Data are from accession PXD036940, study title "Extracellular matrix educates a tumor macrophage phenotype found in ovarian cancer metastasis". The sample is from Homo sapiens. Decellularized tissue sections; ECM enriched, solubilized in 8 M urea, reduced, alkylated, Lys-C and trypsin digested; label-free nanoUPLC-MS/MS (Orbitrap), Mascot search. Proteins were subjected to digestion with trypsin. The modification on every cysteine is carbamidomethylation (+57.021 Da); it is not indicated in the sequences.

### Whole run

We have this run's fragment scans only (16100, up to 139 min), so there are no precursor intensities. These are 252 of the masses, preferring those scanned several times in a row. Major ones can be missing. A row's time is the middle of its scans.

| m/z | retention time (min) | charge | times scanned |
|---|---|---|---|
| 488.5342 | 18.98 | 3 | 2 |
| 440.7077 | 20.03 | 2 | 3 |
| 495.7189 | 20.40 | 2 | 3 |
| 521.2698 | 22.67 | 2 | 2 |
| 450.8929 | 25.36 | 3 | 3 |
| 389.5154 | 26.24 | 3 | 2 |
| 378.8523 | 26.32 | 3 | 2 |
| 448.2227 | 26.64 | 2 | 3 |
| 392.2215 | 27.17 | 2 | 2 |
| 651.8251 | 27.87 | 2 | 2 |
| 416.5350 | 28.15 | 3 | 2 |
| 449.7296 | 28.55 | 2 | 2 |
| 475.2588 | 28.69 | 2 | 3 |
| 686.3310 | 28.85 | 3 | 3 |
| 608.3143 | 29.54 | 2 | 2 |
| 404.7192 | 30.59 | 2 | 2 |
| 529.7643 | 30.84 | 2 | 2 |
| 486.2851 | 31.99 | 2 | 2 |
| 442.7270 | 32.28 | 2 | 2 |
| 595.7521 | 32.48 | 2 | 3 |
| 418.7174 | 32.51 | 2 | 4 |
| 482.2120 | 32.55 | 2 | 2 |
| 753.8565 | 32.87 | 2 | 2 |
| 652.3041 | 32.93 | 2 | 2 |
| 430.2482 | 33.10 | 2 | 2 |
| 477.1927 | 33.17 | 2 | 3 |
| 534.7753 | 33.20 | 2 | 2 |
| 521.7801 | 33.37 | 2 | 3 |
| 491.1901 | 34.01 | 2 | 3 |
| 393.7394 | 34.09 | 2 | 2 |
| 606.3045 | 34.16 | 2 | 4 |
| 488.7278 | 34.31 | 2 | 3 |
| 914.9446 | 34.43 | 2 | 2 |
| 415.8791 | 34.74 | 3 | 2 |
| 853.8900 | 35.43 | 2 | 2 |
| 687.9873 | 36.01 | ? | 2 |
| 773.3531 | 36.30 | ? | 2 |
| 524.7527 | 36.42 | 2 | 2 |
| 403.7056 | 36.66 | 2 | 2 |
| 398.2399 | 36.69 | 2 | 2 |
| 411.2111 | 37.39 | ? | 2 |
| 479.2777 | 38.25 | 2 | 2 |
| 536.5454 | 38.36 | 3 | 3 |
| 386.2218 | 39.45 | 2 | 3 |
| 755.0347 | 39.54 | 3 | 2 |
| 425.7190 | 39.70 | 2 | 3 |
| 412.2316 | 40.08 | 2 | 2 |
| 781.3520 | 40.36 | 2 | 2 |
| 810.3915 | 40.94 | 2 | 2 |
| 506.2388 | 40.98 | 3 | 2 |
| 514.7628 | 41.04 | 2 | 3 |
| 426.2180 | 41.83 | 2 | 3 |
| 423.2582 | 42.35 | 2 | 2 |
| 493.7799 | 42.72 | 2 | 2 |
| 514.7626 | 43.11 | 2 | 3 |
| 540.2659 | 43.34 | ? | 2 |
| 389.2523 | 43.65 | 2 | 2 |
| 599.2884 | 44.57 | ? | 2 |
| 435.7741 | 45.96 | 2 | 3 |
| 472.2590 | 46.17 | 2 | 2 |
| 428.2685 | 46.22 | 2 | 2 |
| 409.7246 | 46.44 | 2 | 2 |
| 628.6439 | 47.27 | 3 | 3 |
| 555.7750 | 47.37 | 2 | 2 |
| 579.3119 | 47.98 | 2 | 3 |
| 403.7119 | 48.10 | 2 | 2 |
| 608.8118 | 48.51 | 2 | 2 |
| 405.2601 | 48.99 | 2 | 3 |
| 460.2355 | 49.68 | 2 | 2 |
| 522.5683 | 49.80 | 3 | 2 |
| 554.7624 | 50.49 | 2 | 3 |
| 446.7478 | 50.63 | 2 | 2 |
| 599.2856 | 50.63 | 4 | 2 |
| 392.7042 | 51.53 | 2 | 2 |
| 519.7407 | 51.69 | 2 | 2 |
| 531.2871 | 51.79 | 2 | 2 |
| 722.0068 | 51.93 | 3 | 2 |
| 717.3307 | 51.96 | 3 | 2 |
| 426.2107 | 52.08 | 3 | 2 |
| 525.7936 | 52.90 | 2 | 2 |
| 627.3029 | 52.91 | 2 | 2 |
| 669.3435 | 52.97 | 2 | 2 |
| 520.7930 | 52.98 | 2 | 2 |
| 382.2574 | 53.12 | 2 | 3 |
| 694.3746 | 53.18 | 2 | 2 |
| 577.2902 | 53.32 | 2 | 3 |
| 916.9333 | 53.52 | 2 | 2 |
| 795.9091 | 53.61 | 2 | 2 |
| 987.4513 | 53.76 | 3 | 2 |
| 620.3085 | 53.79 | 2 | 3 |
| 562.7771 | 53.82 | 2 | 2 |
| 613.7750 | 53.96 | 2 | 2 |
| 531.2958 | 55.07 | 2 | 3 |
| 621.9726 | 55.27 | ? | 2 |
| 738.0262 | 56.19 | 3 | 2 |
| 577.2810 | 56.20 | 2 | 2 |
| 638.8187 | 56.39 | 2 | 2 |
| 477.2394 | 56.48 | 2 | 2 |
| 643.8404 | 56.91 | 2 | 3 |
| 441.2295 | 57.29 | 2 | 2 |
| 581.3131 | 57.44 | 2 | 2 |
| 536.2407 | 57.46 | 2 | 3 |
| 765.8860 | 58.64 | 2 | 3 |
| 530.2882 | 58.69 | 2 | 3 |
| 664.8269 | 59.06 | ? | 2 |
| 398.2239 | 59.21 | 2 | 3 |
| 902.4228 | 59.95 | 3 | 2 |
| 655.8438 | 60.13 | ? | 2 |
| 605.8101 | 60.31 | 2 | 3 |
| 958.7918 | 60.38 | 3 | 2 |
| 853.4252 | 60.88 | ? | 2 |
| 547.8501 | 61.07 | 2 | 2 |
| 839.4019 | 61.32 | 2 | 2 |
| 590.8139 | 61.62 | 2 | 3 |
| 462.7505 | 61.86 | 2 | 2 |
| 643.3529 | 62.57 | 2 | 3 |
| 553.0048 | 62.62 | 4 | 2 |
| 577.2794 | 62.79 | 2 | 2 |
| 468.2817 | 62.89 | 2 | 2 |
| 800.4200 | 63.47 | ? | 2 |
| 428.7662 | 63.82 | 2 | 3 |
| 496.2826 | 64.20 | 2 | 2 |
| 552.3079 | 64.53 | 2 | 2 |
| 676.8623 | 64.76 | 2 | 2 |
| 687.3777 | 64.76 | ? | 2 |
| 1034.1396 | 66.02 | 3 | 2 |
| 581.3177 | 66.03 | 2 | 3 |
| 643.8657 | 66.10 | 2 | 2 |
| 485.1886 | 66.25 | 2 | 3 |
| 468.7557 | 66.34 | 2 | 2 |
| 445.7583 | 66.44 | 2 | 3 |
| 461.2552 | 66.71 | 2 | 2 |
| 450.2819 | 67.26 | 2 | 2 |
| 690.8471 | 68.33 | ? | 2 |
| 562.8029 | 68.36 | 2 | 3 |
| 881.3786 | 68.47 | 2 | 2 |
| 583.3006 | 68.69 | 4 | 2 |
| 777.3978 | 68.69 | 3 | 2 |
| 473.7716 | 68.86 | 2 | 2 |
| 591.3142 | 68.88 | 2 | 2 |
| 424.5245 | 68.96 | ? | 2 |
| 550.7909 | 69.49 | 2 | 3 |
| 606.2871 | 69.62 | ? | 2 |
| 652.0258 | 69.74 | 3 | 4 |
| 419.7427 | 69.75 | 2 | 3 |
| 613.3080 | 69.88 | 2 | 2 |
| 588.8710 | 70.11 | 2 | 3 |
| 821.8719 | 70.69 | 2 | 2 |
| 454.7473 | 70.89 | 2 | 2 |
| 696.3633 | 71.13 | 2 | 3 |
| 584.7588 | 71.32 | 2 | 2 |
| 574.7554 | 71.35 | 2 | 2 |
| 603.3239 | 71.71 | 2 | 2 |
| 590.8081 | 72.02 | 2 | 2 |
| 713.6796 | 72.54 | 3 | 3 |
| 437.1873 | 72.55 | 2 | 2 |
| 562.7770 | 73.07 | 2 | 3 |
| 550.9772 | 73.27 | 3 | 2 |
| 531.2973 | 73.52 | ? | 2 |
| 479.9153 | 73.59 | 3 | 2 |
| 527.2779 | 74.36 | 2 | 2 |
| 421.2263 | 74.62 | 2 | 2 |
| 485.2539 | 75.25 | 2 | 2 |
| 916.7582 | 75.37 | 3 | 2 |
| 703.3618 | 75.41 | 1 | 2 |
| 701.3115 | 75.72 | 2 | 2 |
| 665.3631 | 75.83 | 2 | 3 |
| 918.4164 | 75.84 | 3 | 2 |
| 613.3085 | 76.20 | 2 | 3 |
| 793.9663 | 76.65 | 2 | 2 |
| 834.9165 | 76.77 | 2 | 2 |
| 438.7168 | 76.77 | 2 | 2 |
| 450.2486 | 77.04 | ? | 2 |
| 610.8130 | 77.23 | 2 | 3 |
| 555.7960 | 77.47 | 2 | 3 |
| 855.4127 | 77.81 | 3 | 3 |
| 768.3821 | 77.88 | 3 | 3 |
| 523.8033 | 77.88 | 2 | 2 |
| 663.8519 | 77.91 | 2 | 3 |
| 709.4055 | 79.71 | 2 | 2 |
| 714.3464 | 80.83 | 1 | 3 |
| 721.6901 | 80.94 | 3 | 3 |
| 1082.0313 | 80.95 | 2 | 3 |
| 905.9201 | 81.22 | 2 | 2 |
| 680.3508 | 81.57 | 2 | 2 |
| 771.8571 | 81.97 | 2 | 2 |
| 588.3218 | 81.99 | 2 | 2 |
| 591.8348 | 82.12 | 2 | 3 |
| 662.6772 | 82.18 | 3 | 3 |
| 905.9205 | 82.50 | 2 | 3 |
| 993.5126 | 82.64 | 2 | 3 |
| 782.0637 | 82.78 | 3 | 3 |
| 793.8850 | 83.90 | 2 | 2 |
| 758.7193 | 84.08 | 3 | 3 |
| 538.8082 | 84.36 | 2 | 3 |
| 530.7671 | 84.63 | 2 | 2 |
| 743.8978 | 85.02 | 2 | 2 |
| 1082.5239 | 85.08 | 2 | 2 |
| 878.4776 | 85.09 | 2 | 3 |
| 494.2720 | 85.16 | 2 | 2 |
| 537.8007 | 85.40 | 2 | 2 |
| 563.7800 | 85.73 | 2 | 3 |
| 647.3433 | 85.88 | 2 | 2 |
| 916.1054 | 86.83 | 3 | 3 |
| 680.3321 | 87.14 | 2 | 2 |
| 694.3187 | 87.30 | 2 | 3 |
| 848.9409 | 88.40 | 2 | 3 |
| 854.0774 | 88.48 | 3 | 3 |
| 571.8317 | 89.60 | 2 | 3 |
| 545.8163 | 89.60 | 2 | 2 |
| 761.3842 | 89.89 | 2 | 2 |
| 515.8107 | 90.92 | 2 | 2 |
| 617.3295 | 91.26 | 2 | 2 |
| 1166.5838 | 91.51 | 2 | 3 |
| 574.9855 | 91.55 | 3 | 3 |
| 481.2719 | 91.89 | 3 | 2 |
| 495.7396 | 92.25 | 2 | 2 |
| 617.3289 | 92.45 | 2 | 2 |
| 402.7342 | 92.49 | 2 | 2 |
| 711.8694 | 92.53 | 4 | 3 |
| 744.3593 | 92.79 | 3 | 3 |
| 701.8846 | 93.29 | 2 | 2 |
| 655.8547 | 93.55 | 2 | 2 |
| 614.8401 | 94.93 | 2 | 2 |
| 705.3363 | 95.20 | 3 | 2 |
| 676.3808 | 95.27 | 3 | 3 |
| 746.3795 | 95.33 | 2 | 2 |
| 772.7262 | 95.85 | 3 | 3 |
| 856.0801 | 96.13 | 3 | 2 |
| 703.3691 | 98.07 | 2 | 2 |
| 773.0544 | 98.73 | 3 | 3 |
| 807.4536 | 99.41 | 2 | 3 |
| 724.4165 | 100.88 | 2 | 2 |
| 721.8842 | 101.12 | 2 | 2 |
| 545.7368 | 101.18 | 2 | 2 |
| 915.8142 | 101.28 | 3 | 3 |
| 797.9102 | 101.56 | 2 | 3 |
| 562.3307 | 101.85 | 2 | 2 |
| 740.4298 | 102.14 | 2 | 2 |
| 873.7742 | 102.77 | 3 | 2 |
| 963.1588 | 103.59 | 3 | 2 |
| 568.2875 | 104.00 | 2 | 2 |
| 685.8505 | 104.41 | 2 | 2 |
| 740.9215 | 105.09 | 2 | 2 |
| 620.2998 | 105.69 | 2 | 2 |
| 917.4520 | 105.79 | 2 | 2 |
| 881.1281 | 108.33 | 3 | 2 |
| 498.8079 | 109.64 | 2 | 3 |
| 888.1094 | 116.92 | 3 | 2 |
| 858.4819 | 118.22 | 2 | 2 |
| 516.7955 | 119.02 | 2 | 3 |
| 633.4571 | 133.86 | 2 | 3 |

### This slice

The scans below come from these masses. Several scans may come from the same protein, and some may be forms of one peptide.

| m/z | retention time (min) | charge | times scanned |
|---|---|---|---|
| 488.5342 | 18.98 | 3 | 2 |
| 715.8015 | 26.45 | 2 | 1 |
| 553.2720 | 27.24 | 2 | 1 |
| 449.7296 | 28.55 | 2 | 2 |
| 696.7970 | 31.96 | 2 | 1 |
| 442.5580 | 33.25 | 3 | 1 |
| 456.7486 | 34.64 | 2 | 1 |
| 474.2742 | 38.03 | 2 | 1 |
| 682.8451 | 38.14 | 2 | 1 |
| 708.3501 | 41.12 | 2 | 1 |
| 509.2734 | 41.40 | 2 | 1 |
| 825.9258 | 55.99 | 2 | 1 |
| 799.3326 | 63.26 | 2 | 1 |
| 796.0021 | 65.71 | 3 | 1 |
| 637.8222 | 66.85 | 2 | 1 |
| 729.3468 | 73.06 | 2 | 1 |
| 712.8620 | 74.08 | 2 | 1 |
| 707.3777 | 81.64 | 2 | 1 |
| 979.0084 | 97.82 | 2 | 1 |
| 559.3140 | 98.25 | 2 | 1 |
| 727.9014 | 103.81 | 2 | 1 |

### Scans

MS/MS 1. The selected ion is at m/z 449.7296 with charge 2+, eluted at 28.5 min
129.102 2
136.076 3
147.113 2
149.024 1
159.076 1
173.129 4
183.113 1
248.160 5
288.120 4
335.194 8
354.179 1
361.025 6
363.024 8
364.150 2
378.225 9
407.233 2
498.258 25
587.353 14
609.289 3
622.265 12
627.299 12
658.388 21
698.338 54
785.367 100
Interpretation: LSAEYSTK (confidence 0.99)
Source protein: Signal peptidase complex subunit 3 (SPCS3, P61009)
Annotation: 129.102 [y1-H2O]; 136.076 [imm(Y)]; 147.113 [y1]; 159.076 [internal SA]; 173.129 [a2]; 183.113 [b2-H2O]; 248.160 [y2]; 288.120 [internal SAE]; 335.194 [y3]; 364.150 [internal AEY]; 498.258 [y4]; 609.289 [y5-H2O]; 627.299 [y5]; 698.338 [y6]; 785.367 [y7]

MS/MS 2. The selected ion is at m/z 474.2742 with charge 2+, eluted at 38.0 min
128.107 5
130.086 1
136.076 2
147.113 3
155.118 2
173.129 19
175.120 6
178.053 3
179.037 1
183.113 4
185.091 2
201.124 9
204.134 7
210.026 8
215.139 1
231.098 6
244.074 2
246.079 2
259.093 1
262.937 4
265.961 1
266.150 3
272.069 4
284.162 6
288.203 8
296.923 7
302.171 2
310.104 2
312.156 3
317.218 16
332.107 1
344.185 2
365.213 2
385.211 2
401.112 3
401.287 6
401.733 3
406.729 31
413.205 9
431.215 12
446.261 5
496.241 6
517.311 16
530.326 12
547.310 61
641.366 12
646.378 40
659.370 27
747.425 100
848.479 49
Interpretation: VTTVTEIGK (confidence 0.99)
Source protein: Coatomer subunit alpha (COPA, P53621)
Annotation: 130.086 [y1-NH3]; 147.113 [y1]; 173.129 [a2]; 183.113 [b2-H2O]; 201.124 [b2]; 204.134 [y2]; 231.098 [internal TE]; 284.162 [b3-H2O]; 302.171 [b3]; 317.218 [y3]; 365.213 [y7-H2O²⁺]; 431.215 [internal TVTE]; 446.261 [y4]; 547.310 [y5]; 646.378 [y6]; 747.425 [y7]; 848.479 [y8]

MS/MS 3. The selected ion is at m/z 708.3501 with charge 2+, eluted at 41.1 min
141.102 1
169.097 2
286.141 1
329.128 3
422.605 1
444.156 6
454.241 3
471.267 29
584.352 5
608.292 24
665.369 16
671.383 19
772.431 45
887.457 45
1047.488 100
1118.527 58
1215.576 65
Interpretation: VTPACN[Deamidated]TSLPAQR (confidence 0.99)
Source protein: C-type mannose receptor 2 (MRC2, Q9UBG0)
Annotation: 141.102 [internal PA-CO]; 169.097 [internal PA]; 329.128 [internal PAC]; 444.156 [internal PACN[Deamidated]]; 454.241 [y4-NH3]; 471.267 [y4]; 584.352 [y5]; 608.292 [y11²⁺]; 671.383 [y6]; 772.431 [y7]; 887.457 [y8]; 1047.488 [y9]; 1118.527 [y10]; 1215.576 [y11]

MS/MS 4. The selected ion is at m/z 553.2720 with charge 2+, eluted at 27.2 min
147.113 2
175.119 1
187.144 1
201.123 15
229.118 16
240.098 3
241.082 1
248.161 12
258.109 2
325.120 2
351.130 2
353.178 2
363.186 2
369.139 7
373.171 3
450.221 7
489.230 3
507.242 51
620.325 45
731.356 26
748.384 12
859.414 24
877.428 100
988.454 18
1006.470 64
Interpretation: VEEQLGSDTK (confidence 0.99)
Source protein: Isoform 4 of Inhibitor of nuclear factor kappa-B kinase-interacting protein (IKBIP, Q70UQ0-4)
Annotation: 147.113 [y1]; 201.123 [a2]; 229.118 [b2]; 240.098 [internal EQ-H2O]; 248.161 [y2]; 258.109 [internal EQ]; 363.186 [y3]; 373.171 [internal LGSD]; 450.221 [y4]; 489.230 [y5-H2O]; 507.242 [y5]; 620.325 [y6]; 731.356 [y7-NH3]; 748.384 [y7]; 859.414 [y8-H2O]; 877.428 [y8]; 988.454 [y9-H2O]; 1006.470 [y9]

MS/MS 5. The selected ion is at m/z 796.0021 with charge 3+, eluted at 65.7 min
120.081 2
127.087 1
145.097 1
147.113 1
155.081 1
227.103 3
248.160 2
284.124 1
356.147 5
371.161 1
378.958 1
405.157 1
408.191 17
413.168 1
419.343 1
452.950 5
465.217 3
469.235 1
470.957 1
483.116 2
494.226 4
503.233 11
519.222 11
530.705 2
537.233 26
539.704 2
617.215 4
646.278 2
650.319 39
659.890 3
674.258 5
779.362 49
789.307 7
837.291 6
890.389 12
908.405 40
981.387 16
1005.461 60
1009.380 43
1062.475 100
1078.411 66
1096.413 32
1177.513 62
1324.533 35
Interpretation: ATFGCHDGYSLDGPEEIECTK (confidence 0.99)
Source protein: Beta-2-glycoprotein 1 (APOH, P02749)
Annotation: 120.081 [imm(F)]; 145.097 [a2]; 147.113 [y1]; 155.081 [b2-H2O]; 227.103 [internal PE]; 248.160 [y2]; 284.124 [internal GPE]; 356.147 [internal PEE]; 408.191 [y3]; 413.168 [internal GPEE]; 494.226 [y8-H2O²⁺]; 503.233 [y8²⁺]; 519.222 [y4-H2O]; 537.233 [y4]; 539.704 [b10-H2O²⁺]; 650.319 [y5]; 779.362 [y6]; 789.307 [b7]; 890.389 [y7-H2O]; 908.405 [y7]; 981.387 [a9]; 1005.461 [y8]; 1009.380 [b9]; 1062.475 [y9]; 1078.411 [b10-H2O]; 1096.413 [b10]; 1177.513 [y10]; 1324.533 [b12]

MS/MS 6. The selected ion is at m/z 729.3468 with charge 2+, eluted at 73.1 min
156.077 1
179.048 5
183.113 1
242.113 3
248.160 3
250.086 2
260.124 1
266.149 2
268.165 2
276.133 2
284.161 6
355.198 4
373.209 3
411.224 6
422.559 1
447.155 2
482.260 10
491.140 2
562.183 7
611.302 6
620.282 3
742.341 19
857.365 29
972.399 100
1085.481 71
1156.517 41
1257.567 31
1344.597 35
Interpretation: ISTAIDDMEAYTK (confidence 0.99)
Source protein: Deoxynucleoside triphosphate triphosphohydrolase SAMHD1 (SAMHD1, Q9Y3Z3)
Annotation: 183.113 [b2-H2O]; 242.113 [internal STA-H2O]; 248.160 [y2]; 260.124 [internal STA]; 284.161 [b3-H2O]; 355.198 [b4-H2O]; 373.209 [b4]; 411.224 [y3]; 447.155 [internal DMEA]; 482.260 [y4]; 491.140 [internal DDME]; 611.302 [y5]; 620.282 [y11-H2O²⁺]; 742.341 [y6]; 857.365 [y7]; 972.399 [y8]; 1085.481 [y9]; 1156.517 [y10]; 1257.567 [y11]; 1344.597 [y12]

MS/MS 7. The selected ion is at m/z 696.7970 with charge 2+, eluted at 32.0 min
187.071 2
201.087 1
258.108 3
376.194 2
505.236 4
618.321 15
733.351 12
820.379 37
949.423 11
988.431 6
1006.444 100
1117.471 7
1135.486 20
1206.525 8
Interpretation: ADAEGESDLENSR (confidence 0.99)
Source protein: Talin-1 (TLN1, Q9Y490)
Annotation: 187.071 [b2]; 201.087 [internal AE]; 258.108 [b3]; 376.194 [y3]; 505.236 [y4]; 618.321 [y5]; 733.351 [y6]; 820.379 [y7]; 949.423 [y8]; 988.431 [y9-H2O]; 1006.444 [y9]; 1117.471 [y10-H2O]; 1135.486 [y10]; 1206.525 [y11]

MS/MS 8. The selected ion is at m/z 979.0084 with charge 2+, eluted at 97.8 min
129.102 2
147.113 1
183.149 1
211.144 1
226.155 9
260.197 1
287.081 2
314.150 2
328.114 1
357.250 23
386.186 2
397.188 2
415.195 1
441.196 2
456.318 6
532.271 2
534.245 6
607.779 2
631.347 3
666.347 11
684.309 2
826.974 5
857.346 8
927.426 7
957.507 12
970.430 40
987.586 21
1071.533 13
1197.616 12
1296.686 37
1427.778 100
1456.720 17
Interpretation: [Carbamyl]-TCPKPDDLPFSTVVPLK (confidence 0.90)
Source protein: Beta-2-glycoprotein 1 (APOH, P02749)
Annotation: 129.102 [y1-H2O]; 147.113 [y1]; 183.149 [internal LP-CO]; 211.144 [internal LP]; 226.155 [internal PK]; 260.197 [y2]; 287.081 [b2-H2O]; 328.114 [internal PDD]; 357.250 [y3]; 386.186 [internal CPK]; 441.196 [internal PDDL]; 456.318 [y4]; 534.245 [b9²⁺]; 607.779 [b10²⁺]; 631.347 [internal PFSTVV]; 666.347 [internal PKPDDL]; 826.974 [y15²⁺]; 857.346 [b7]; 970.430 [b8]; 987.586 [y9]; 1427.778 [y13]

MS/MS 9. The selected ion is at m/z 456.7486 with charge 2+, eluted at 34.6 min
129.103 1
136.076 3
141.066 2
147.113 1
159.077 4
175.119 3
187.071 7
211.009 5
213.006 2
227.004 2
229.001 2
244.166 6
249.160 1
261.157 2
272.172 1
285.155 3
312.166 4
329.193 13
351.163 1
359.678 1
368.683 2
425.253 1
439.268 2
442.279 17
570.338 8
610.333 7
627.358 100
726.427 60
Interpretation: GEVGQIGPR (confidence 0.99)
Source protein: Collagen alpha-1(XI) chain (COL11A1, P12107)
Annotation: 159.077 [a2]; 175.119 [y1]; 187.071 [b2]; 272.172 [y2]; 285.155 [internal VGQ]; 312.166 [y3-NH3]; 329.193 [y3]; 425.253 [y4-NH3]; 442.279 [y4]; 570.338 [y5]; 610.333 [y6-NH3]; 627.358 [y6]; 726.427 [y7]

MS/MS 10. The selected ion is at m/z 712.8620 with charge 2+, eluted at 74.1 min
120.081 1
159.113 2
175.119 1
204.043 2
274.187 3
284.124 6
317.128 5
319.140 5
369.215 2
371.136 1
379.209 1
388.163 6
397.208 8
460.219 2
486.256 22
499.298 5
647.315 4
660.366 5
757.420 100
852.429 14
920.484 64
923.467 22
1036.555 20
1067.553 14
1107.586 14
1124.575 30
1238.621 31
Interpretation: SVNGFYPGSIEVR (confidence 0.99)
Source protein: HLA class II histocompatibility antigen, DR beta 5 chain (HLA-DRB5, Q30154) (or a close relative)
Annotation: 120.081 [imm(F)]; 159.113 [a2]; 175.119 [y1]; 274.187 [y2]; 284.124 [b3-NH3]; 319.140 [internal NGF]; 379.209 [y7²⁺]; 660.366 [y6]; 757.420 [y7]; 920.484 [y8]; 1067.553 [y9]; 1124.575 [y10]; 1238.621 [y11]

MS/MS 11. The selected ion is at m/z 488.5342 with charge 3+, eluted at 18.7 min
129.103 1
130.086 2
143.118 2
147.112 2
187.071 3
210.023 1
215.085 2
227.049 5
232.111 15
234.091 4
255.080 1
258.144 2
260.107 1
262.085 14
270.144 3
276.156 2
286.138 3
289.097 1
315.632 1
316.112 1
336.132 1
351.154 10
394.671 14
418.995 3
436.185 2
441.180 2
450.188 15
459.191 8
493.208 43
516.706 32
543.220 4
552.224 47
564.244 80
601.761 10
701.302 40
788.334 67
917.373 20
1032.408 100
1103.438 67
Interpretation: TCVADESHAGCEK (confidence 0.99)
Source protein: Albumin (ALB, P02769, Bos taurus), a common contaminant
Annotation: 129.103 [y1-H2O]; 130.086 [y1-NH3]; 147.112 [y1]; 187.071 [internal AD]; 232.111 [internal CV-CO]; 234.091 [a2]; 258.144 [y2-H2O]; 260.107 [internal CV]; 262.085 [b2]; 276.156 [y2]; 286.138 [internal VAD]; 289.097 [internal AGC]; 316.112 [internal ADE]; 351.154 [y6²⁺]; 394.671 [y7²⁺]; 436.185 [y3]; 450.188 [y8-H2O²⁺]; 459.191 [y8²⁺]; 493.208 [y4]; 516.706 [y9²⁺]; 543.220 [y10-H2O²⁺]; 552.224 [y10²⁺]; 564.244 [y5]; 601.761 [y11²⁺]; 701.302 [y6]; 788.334 [y7]; 917.373 [y8]; 1032.408 [y9]; 1103.438 [y10]

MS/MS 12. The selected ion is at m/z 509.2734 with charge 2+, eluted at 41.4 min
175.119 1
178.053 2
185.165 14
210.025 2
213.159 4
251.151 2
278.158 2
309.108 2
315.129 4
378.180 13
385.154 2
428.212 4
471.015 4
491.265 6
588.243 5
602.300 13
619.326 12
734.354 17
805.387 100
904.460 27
Interpretation: IVADQLCAK (confidence 0.99)
Source protein: IST1 homolog (IST1, P53990)
Annotation: 185.165 [a2]; 213.159 [b2]; 315.129 [internal ADQ]; 378.180 [y3]; 428.212 [internal ADQL]; 491.265 [y4]; 602.300 [y5-NH3]; 619.326 [y5]; 734.354 [y6]; 805.387 [y7]; 904.460 [y8]

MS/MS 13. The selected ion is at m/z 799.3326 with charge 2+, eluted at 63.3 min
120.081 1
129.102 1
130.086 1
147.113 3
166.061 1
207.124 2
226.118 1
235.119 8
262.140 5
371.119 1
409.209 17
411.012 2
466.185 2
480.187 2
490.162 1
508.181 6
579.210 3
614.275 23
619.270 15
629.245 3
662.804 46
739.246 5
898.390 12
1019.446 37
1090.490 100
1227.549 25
Interpretation: [Carbamyl]-DDPHACYSTVFDK (confidence 0.85)
Source protein: Albumin (ALB, P02769, Bos taurus), a common contaminant
Annotation: 120.081 [imm(F)]; 129.102 [y1-H2O]; 130.086 [y1-NH3]; 147.113 [y1]; 207.124 [internal PH-CO]; 235.119 [internal PH]; 262.140 [y2]; 371.119 [b3]; 409.209 [y3]; 466.185 [internal PHAC]; 480.187 [a4]; 508.181 [b4]; 579.210 [b5]; 614.275 [y10²⁺]; 662.804 [y11²⁺]; 739.246 [b6]; 1019.446 [y8]; 1090.490 [y9]; 1227.549 [y10]

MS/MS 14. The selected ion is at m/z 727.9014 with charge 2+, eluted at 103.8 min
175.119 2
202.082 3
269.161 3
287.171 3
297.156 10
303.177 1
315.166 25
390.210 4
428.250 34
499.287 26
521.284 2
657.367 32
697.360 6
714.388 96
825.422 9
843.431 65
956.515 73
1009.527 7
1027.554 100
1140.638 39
Interpretation: [Carbamyl]-GTLLALEGPGLSQR (confidence 0.85)
Source protein: Thrombospondin-2 (THBS2, P35442)
Annotation: 175.119 [y1]; 202.082 [b2]; 287.171 [a3]; 297.156 [b3-H2O]; 303.177 [y2]; 315.166 [b3]; 390.210 [y3]; 428.250 [b4]; 499.287 [b5]; 657.367 [y6]; 697.360 [y7-NH3]; 714.388 [y7]; 825.422 [y8-H2O]; 843.431 [y8]; 956.515 [y9]; 1027.554 [y10]; 1140.638 [y11]

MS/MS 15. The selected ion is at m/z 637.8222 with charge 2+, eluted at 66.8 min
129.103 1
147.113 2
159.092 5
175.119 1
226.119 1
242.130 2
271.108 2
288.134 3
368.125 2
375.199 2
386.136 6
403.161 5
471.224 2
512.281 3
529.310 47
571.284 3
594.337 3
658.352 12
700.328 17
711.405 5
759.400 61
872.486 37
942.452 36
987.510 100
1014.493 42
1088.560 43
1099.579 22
Interpretation: WTDITEPSIGR (confidence 0.99)
Source protein: Nidogen-1 (NID1, P14543)
Annotation: 159.092 [imm(W)]; 175.119 [y1]; 288.134 [b2]; 403.161 [b3]; 512.281 [y5-NH3]; 529.310 [y5]; 658.352 [y6]; 759.400 [y7]; 872.486 [y8]; 987.510 [y9]; 1088.560 [y10]

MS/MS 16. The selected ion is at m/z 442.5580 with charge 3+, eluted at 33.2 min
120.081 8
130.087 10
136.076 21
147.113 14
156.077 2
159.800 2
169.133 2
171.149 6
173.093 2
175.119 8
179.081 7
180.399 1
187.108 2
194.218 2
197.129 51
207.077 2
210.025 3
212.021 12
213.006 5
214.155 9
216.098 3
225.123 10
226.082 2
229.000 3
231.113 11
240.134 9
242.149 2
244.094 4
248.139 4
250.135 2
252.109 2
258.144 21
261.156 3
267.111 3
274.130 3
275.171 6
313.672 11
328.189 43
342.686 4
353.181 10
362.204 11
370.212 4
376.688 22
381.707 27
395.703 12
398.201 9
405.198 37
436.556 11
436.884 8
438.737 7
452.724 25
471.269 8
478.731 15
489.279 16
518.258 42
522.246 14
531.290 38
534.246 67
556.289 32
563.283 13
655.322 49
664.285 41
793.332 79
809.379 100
Interpretation: QIQFGPHNEQK (confidence 0.99)
Source protein: Talin-1 (TLN1, Q9Y490)
Annotation: 120.081 [imm(F)]; 130.087 [y1-NH3]; 147.113 [y1]; 214.155 [a2]; 216.098 [internal NE-CO]; 225.123 [b2-NH3]; 226.082 [internal NE-H2O]; 242.149 [b2]; 244.094 [internal NE]; 252.109 [internal HN]; 258.144 [y2-NH3]; 275.171 [y2]; 353.181 [b3-NH3]; 370.212 [b3]; 376.688 [y6²⁺]; 395.703 [b7-H2O²⁺]; 405.198 [y7²⁺]; 436.556 [p-H2O³⁺]; 436.884 [p-NH3³⁺]; 452.724 [b8-H2O²⁺]; 478.731 [y8²⁺]; 518.258 [y4]; 534.246 [y9-NH3²⁺]; 556.289 [b5-H2O]; 655.322 [y5]; 809.379 [y7]

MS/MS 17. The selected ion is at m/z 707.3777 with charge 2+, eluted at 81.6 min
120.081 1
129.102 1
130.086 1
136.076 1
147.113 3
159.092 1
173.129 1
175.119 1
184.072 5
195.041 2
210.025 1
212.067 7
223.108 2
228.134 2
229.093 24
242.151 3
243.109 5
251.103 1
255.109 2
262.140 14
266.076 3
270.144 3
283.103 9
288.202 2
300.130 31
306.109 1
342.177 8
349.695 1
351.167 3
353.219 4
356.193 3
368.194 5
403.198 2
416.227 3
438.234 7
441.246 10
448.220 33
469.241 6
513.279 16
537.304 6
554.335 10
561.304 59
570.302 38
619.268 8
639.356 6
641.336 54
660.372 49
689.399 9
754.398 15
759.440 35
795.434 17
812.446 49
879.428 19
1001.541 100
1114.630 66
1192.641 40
Interpretation: NNALNQVVLWDK (confidence 0.99)
Source protein: Signal peptidase complex subunit 3 (SPCS3, P61009)
Annotation: 129.102 [y1-H2O]; 130.086 [y1-NH3]; 147.113 [y1]; 159.092 [imm(W)]; 212.067 [b2-NH3]; 228.134 [internal LN]; 229.093 [b2]; 243.109 [internal NQ]; 262.140 [y2]; 283.103 [b3-NH3]; 300.130 [b3]; 342.177 [internal NQV]; 356.193 [internal LNQ]; 441.246 [internal NQVV]; 448.220 [y3]; 561.304 [y4]; 660.372 [y5]; 759.440 [y6]; 1001.541 [y8]; 1114.630 [y9]

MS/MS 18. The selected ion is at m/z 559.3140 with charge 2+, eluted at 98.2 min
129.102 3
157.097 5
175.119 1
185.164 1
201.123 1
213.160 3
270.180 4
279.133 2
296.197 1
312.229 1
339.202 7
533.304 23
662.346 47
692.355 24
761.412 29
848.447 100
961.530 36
Interpretation: VGLSVETERK (confidence 0.99)
Source protein: Coatomer subunit alpha (COPA, P53621)
Annotation: 129.102 [a2]; 157.097 [b2]; 201.123 [internal LS]; 270.180 [b3]; 339.202 [b4-H2O]; 533.304 [y4]; 662.346 [y5]; 761.412 [y6]; 848.447 [y7]; 961.530 [y8]

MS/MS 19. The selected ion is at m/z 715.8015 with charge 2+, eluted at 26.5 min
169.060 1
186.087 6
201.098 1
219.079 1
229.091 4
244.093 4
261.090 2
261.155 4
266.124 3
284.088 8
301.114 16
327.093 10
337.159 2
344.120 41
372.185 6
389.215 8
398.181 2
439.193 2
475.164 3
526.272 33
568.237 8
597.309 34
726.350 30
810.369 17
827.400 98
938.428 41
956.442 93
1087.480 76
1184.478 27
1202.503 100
Interpretation: [Carbamyl]-GQDMETEAHQNK (confidence 0.85)
Source protein: Transmembrane emp24 domain-containing protein 2 (TMED2, Q15363)
Annotation: 201.098 [a2]; 229.091 [b2]; 244.093 [internal QD]; 261.090 [internal ME]; 261.155 [y2]; 266.124 [internal HQ]; 327.093 [b3-NH3]; 337.159 [internal AHQ]; 344.120 [b3]; 372.185 [y3-NH3]; 389.215 [y3]; 439.193 [internal TEAH]; 475.164 [b4]; 526.272 [y4]; 597.309 [y5]; 726.350 [y6]; 810.369 [y7-NH3]; 827.400 [y7]; 938.428 [y8-H2O]; 956.442 [y8]; 1087.480 [y9]; 1202.503 [y10]

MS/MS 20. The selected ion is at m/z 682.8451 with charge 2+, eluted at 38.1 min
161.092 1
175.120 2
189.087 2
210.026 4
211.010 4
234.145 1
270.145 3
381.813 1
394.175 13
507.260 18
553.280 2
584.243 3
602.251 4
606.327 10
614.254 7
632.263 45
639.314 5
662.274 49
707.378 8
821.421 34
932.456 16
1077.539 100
Interpretation: TSVGAQNTVICSK (confidence 0.99)
Source protein: Epithelial cell adhesion molecule (EPCAM, P16422)
Annotation: 161.092 [a2]; 189.087 [b2]; 234.145 [y2]; 270.145 [b3-H2O]; 394.175 [y3]; 507.260 [y4]; 606.327 [y5]; 707.378 [y6]; 821.421 [y7]; 932.456 [y8-NH3]; 1077.539 [y10]

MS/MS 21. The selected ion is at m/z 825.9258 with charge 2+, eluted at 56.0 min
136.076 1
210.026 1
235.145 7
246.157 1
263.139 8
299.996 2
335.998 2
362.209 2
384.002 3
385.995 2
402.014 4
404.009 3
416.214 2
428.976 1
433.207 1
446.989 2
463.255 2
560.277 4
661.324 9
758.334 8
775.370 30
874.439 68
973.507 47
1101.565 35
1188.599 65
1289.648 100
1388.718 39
Interpretation: YVVTSQVVNTANEAR (confidence 0.99)
Source protein: Inter-alpha-trypsin inhibitor heavy chain H1 (ITIH1, P19827)
Annotation: 136.076 [imm(Y)]; 235.145 [a2]; 246.157 [y2]; 263.139 [b2]; 362.209 [b3]; 416.214 [internal VTSQ]; 463.255 [b4]; 560.277 [y5]; 661.324 [y6]; 775.370 [y7]; 874.439 [y8]; 973.507 [y9]; 1101.565 [y10]; 1188.599 [y11]; 1289.648 [y12]; 1388.718 [y13]

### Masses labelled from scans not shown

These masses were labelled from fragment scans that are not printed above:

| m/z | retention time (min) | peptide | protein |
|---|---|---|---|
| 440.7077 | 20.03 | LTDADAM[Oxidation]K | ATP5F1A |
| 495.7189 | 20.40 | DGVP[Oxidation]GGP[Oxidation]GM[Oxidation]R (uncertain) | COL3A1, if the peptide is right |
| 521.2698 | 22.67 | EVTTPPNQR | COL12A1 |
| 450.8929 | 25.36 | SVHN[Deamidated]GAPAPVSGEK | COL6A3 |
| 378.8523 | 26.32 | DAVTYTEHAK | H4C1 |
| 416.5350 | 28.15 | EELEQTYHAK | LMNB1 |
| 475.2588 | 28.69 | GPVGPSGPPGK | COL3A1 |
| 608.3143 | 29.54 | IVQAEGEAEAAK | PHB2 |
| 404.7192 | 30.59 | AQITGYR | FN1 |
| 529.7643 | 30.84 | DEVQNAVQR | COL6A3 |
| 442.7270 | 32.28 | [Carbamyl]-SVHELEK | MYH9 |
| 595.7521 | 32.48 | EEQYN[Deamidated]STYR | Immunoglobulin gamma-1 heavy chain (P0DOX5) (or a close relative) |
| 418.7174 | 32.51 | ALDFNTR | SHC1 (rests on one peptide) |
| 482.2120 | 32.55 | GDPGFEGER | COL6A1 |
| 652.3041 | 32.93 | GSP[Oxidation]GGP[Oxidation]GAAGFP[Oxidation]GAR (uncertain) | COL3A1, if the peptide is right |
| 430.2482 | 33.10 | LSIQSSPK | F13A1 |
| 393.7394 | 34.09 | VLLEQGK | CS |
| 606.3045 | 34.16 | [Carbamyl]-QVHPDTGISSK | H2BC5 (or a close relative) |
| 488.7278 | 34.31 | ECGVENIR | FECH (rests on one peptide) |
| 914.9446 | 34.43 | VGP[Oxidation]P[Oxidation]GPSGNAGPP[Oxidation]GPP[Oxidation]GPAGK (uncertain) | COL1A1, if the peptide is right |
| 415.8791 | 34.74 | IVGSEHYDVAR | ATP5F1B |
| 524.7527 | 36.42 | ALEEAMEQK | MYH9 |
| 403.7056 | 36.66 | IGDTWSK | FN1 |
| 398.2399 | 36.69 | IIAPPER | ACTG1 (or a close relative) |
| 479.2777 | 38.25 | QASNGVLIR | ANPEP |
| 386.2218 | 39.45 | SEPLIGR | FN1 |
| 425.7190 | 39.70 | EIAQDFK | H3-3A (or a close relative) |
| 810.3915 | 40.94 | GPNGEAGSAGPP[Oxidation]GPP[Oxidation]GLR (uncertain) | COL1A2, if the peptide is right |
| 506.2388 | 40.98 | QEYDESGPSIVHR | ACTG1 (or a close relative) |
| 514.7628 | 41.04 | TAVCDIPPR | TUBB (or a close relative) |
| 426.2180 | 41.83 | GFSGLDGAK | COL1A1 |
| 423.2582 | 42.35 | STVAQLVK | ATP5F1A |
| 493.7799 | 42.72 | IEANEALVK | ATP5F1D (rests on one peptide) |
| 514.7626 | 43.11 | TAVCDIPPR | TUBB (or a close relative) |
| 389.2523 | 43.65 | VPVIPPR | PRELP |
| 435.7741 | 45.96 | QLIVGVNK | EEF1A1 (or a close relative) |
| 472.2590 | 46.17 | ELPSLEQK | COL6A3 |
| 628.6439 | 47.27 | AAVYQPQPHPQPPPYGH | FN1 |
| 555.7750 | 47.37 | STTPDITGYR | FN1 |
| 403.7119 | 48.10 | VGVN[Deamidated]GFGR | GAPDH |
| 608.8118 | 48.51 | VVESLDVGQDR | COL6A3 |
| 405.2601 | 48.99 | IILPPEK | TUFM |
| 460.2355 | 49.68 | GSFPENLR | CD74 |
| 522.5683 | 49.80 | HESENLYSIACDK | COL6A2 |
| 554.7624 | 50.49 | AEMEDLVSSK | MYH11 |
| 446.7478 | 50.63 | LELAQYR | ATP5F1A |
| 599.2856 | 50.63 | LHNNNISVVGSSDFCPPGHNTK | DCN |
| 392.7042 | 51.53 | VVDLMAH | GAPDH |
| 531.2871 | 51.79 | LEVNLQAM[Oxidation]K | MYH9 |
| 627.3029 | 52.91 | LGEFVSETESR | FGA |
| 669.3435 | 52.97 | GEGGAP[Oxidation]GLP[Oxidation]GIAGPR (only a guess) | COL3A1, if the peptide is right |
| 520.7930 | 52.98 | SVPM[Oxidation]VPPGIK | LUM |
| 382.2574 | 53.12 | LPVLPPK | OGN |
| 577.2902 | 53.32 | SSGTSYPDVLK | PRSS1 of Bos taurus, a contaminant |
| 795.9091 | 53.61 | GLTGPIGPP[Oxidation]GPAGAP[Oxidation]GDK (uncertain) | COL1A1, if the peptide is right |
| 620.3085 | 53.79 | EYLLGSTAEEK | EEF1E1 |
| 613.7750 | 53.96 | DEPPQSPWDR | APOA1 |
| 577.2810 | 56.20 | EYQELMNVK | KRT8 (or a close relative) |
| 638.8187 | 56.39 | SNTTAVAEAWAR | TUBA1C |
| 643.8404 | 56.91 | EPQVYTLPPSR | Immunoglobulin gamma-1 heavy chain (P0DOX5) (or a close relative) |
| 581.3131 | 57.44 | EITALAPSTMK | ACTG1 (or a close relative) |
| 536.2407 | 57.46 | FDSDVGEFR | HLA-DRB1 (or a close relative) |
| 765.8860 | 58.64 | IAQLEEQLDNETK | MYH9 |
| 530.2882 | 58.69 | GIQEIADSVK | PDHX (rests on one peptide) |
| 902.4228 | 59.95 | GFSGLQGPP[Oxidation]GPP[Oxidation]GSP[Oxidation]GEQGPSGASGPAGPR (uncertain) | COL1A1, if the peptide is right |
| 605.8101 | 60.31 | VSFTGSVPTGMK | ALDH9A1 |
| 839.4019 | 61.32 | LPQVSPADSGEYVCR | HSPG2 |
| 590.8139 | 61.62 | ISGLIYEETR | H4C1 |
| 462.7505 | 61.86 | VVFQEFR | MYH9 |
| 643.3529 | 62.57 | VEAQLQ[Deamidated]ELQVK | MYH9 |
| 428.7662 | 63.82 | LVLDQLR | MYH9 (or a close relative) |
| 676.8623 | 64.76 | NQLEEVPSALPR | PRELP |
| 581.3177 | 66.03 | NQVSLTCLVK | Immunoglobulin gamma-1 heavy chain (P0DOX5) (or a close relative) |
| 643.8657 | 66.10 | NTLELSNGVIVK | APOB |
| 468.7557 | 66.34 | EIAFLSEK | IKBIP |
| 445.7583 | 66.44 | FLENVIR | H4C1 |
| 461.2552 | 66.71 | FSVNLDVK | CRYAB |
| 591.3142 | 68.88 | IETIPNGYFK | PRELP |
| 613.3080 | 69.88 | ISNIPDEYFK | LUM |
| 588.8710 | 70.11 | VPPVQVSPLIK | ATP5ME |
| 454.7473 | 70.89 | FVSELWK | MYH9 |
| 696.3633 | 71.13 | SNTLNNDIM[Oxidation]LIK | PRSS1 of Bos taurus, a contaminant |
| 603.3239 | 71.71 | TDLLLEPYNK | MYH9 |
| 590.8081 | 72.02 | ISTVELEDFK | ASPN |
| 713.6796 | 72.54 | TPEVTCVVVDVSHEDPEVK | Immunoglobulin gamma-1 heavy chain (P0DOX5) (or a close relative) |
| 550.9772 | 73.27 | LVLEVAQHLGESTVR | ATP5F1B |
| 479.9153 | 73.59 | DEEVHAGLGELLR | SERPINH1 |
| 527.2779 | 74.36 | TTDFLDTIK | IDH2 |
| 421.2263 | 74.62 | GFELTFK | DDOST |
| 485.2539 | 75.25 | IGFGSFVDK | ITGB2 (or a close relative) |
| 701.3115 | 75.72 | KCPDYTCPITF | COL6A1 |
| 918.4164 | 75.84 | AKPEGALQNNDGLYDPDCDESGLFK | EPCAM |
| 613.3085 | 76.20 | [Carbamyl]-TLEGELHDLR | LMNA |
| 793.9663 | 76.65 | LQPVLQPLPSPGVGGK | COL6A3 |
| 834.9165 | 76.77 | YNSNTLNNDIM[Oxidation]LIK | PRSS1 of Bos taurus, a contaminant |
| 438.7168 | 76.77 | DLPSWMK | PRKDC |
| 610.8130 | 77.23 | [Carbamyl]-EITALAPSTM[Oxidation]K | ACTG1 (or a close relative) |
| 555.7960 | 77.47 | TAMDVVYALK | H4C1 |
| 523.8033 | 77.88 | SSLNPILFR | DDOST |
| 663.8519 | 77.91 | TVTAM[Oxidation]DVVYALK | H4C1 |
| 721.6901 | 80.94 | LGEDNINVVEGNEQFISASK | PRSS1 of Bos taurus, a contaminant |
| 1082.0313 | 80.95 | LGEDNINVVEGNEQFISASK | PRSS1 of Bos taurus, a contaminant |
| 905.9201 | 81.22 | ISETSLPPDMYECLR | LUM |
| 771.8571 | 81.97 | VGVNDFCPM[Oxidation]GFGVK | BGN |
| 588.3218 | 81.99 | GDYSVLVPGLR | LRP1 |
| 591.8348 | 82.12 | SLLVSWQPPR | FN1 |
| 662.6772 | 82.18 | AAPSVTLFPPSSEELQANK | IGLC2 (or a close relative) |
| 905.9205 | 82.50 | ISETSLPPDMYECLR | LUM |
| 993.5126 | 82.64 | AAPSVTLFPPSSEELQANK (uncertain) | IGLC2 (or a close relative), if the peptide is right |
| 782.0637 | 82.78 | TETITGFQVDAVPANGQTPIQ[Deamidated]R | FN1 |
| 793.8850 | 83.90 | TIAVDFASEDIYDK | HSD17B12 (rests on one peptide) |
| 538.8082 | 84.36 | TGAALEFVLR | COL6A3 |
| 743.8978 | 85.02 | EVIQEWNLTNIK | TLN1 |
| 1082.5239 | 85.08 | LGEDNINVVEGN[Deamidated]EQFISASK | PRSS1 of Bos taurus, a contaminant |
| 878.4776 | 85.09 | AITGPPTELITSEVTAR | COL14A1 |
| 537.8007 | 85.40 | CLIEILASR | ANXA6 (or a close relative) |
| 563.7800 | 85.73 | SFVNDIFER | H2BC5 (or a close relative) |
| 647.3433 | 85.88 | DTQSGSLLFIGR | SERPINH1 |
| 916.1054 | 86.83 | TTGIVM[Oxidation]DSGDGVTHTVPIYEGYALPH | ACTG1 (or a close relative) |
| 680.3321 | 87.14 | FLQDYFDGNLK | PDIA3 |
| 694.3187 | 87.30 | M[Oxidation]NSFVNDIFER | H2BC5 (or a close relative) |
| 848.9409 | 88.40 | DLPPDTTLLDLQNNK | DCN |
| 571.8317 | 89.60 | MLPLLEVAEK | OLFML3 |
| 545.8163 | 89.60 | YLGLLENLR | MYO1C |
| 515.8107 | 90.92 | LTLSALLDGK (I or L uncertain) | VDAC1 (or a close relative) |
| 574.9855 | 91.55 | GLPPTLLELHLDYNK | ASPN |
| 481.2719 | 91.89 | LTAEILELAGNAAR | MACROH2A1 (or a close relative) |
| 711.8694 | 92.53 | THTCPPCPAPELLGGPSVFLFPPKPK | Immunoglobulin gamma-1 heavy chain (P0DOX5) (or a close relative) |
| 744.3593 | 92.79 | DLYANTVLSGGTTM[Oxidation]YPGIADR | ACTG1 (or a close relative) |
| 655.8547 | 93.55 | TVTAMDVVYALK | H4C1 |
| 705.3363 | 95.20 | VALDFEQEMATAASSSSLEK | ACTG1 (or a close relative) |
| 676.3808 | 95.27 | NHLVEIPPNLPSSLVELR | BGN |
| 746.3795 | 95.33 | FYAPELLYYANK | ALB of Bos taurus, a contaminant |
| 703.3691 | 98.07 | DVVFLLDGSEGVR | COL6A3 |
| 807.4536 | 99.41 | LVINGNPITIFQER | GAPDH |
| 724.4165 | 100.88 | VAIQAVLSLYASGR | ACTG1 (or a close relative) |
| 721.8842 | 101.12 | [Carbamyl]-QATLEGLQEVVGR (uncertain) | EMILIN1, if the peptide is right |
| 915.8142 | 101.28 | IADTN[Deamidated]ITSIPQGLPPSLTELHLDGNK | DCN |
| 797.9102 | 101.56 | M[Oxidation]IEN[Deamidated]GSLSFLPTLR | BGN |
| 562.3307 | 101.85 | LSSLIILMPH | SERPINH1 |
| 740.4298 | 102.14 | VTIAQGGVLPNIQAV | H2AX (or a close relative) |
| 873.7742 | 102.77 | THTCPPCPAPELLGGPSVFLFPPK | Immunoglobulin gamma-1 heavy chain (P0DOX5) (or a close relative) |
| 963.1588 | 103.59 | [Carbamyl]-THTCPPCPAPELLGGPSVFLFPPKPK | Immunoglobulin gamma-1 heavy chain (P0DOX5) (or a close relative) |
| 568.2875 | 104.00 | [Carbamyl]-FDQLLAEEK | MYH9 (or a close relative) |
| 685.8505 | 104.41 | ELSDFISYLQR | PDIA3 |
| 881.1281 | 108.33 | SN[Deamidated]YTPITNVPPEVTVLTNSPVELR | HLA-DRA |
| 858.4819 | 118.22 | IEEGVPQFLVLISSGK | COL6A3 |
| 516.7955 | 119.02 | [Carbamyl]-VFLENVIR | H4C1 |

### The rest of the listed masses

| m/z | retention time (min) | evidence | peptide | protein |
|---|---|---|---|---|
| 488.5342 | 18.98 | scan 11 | TCVADESHAGCEK | ALB of Bos taurus, a contaminant |
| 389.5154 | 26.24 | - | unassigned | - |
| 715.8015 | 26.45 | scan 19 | [Carbamyl]-GQDMETEAHQNK | TMED2 |
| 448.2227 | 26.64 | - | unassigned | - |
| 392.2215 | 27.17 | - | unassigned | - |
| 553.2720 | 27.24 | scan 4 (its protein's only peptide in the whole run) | VEEQLGSDTK | IKBIP (rests on one peptide) |
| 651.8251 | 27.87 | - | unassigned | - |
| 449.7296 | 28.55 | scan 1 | LSAEYSTK | SPCS3 |
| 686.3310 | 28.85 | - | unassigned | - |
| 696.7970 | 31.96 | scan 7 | ADAEGESDLENSR | TLN1 |
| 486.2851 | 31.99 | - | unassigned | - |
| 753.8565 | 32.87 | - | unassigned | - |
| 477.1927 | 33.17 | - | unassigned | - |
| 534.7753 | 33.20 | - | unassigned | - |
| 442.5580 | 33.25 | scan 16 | QIQFGPHNEQK | TLN1 |
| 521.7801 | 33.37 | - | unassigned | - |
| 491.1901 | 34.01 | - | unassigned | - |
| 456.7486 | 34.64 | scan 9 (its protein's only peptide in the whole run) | GEVGQIGPR | COL11A1 (rests on one peptide) |
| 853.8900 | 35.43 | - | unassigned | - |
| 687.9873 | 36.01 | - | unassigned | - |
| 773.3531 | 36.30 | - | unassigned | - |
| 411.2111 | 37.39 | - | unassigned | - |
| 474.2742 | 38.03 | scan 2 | VTTVTEIGK | COPA |
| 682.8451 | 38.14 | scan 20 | TSVGAQNTVICSK | EPCAM |
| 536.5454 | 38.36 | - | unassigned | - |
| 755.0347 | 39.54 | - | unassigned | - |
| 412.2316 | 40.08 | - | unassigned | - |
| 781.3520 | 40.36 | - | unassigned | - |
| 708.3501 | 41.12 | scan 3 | VTPACN[Deamidated]TSLPAQR | MRC2 |
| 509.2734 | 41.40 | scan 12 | IVADQLCAK | IST1 |
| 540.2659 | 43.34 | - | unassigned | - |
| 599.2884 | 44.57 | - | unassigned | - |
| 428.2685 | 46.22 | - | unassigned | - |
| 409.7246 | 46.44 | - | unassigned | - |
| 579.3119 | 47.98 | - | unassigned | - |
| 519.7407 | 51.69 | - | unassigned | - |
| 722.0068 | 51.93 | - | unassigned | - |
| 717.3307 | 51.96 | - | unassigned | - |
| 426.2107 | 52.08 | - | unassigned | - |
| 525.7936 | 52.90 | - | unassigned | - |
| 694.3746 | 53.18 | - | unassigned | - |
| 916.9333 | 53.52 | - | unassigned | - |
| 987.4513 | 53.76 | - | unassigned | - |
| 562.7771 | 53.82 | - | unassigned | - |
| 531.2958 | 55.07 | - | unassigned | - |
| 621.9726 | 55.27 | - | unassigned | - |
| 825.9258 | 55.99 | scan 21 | YVVTSQVVNTANEAR | ITIH1 |
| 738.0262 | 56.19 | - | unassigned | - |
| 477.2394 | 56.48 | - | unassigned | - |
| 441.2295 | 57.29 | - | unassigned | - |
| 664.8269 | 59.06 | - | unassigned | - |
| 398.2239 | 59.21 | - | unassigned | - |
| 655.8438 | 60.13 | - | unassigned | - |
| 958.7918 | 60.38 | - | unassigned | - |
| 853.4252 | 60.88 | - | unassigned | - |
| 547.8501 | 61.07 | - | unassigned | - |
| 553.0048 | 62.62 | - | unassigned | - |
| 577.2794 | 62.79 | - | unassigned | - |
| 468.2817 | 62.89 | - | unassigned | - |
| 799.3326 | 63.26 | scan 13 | [Carbamyl]-DDPHACYSTVFDK | ALB of Bos taurus, a contaminant |
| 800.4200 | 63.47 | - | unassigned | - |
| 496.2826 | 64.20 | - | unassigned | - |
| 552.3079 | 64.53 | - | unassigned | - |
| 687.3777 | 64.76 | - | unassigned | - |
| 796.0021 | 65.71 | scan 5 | ATFGCHDGYSLDGPEEIECTK | APOH |
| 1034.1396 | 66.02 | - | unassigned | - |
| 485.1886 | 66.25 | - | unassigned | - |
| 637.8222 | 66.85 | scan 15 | WTDITEPSIGR | NID1 |
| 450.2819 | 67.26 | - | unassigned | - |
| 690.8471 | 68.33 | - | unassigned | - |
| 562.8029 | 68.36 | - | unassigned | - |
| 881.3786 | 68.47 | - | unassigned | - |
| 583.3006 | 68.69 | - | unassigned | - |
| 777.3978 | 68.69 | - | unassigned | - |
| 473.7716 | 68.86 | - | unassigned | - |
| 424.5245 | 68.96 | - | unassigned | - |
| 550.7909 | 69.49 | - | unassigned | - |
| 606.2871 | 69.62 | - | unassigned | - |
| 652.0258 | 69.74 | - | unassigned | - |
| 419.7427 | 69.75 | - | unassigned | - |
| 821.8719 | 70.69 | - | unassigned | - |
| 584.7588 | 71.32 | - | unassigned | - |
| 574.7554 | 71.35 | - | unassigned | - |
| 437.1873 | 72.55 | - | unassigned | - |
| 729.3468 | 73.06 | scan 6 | ISTAIDDMEAYTK | SAMHD1 |
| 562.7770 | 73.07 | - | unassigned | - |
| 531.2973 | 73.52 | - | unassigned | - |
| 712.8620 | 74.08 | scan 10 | SVNGFYPGSIEVR | HLA-DRB5 (or a close relative) |
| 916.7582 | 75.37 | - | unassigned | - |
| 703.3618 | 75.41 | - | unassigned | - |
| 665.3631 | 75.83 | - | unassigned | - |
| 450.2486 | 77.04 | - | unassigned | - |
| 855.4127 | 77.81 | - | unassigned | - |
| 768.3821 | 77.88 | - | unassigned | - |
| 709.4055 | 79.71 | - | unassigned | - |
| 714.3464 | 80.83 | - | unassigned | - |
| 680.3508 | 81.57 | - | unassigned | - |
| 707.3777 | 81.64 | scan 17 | NNALNQVVLWDK | SPCS3 |
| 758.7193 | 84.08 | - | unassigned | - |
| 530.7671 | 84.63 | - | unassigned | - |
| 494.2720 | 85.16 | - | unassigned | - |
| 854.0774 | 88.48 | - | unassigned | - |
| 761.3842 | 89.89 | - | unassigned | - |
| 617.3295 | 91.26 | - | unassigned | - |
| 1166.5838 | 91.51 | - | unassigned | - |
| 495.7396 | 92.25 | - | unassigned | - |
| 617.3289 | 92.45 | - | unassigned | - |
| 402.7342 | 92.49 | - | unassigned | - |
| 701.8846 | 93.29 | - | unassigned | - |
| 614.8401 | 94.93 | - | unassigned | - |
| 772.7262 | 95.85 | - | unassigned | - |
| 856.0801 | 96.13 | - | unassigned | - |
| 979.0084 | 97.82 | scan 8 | [Carbamyl]-TCPKPDDLPFSTVVPLK | APOH |
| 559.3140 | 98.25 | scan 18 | VGLSVETERK | COPA |
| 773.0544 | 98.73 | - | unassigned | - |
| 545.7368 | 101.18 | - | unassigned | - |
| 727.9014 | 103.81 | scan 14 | [Carbamyl]-GTLLALEGPGLSQR | THBS2 |
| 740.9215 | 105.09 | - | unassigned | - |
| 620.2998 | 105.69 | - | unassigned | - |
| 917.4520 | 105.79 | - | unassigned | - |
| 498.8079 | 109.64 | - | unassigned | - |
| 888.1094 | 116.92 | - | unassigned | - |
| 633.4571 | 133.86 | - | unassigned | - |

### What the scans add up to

- Scans 1 and 17: 2 peptides of Signal peptidase complex subunit 3 (SPCS3, P61009). These scans cover residues 89-108 of its 180 residues.
- Scans 2 and 18: 2 peptides of Coatomer subunit alpha (COPA, P53621). These scans cover residues 1062-1071 and 1203-1211 of its 1224 residues.
- Scans 5 and 8: 2 peptides of Beta-2-glycoprotein 1 (APOH, P02749). These scans cover residues 22-38 and 230-250 of its 345 residues.
- Scans 7 and 16: 2 peptides of Talin-1 (TLN1, Q9Y490). These scans cover residues 244-254 and 842-854 of its 2541 residues.
- Scans 11 and 13: 2 peptides of Albumin (ALB, P02769, Bos taurus), a common contaminant. These scans cover residues 76-88 and 387-399 of its 607 residues.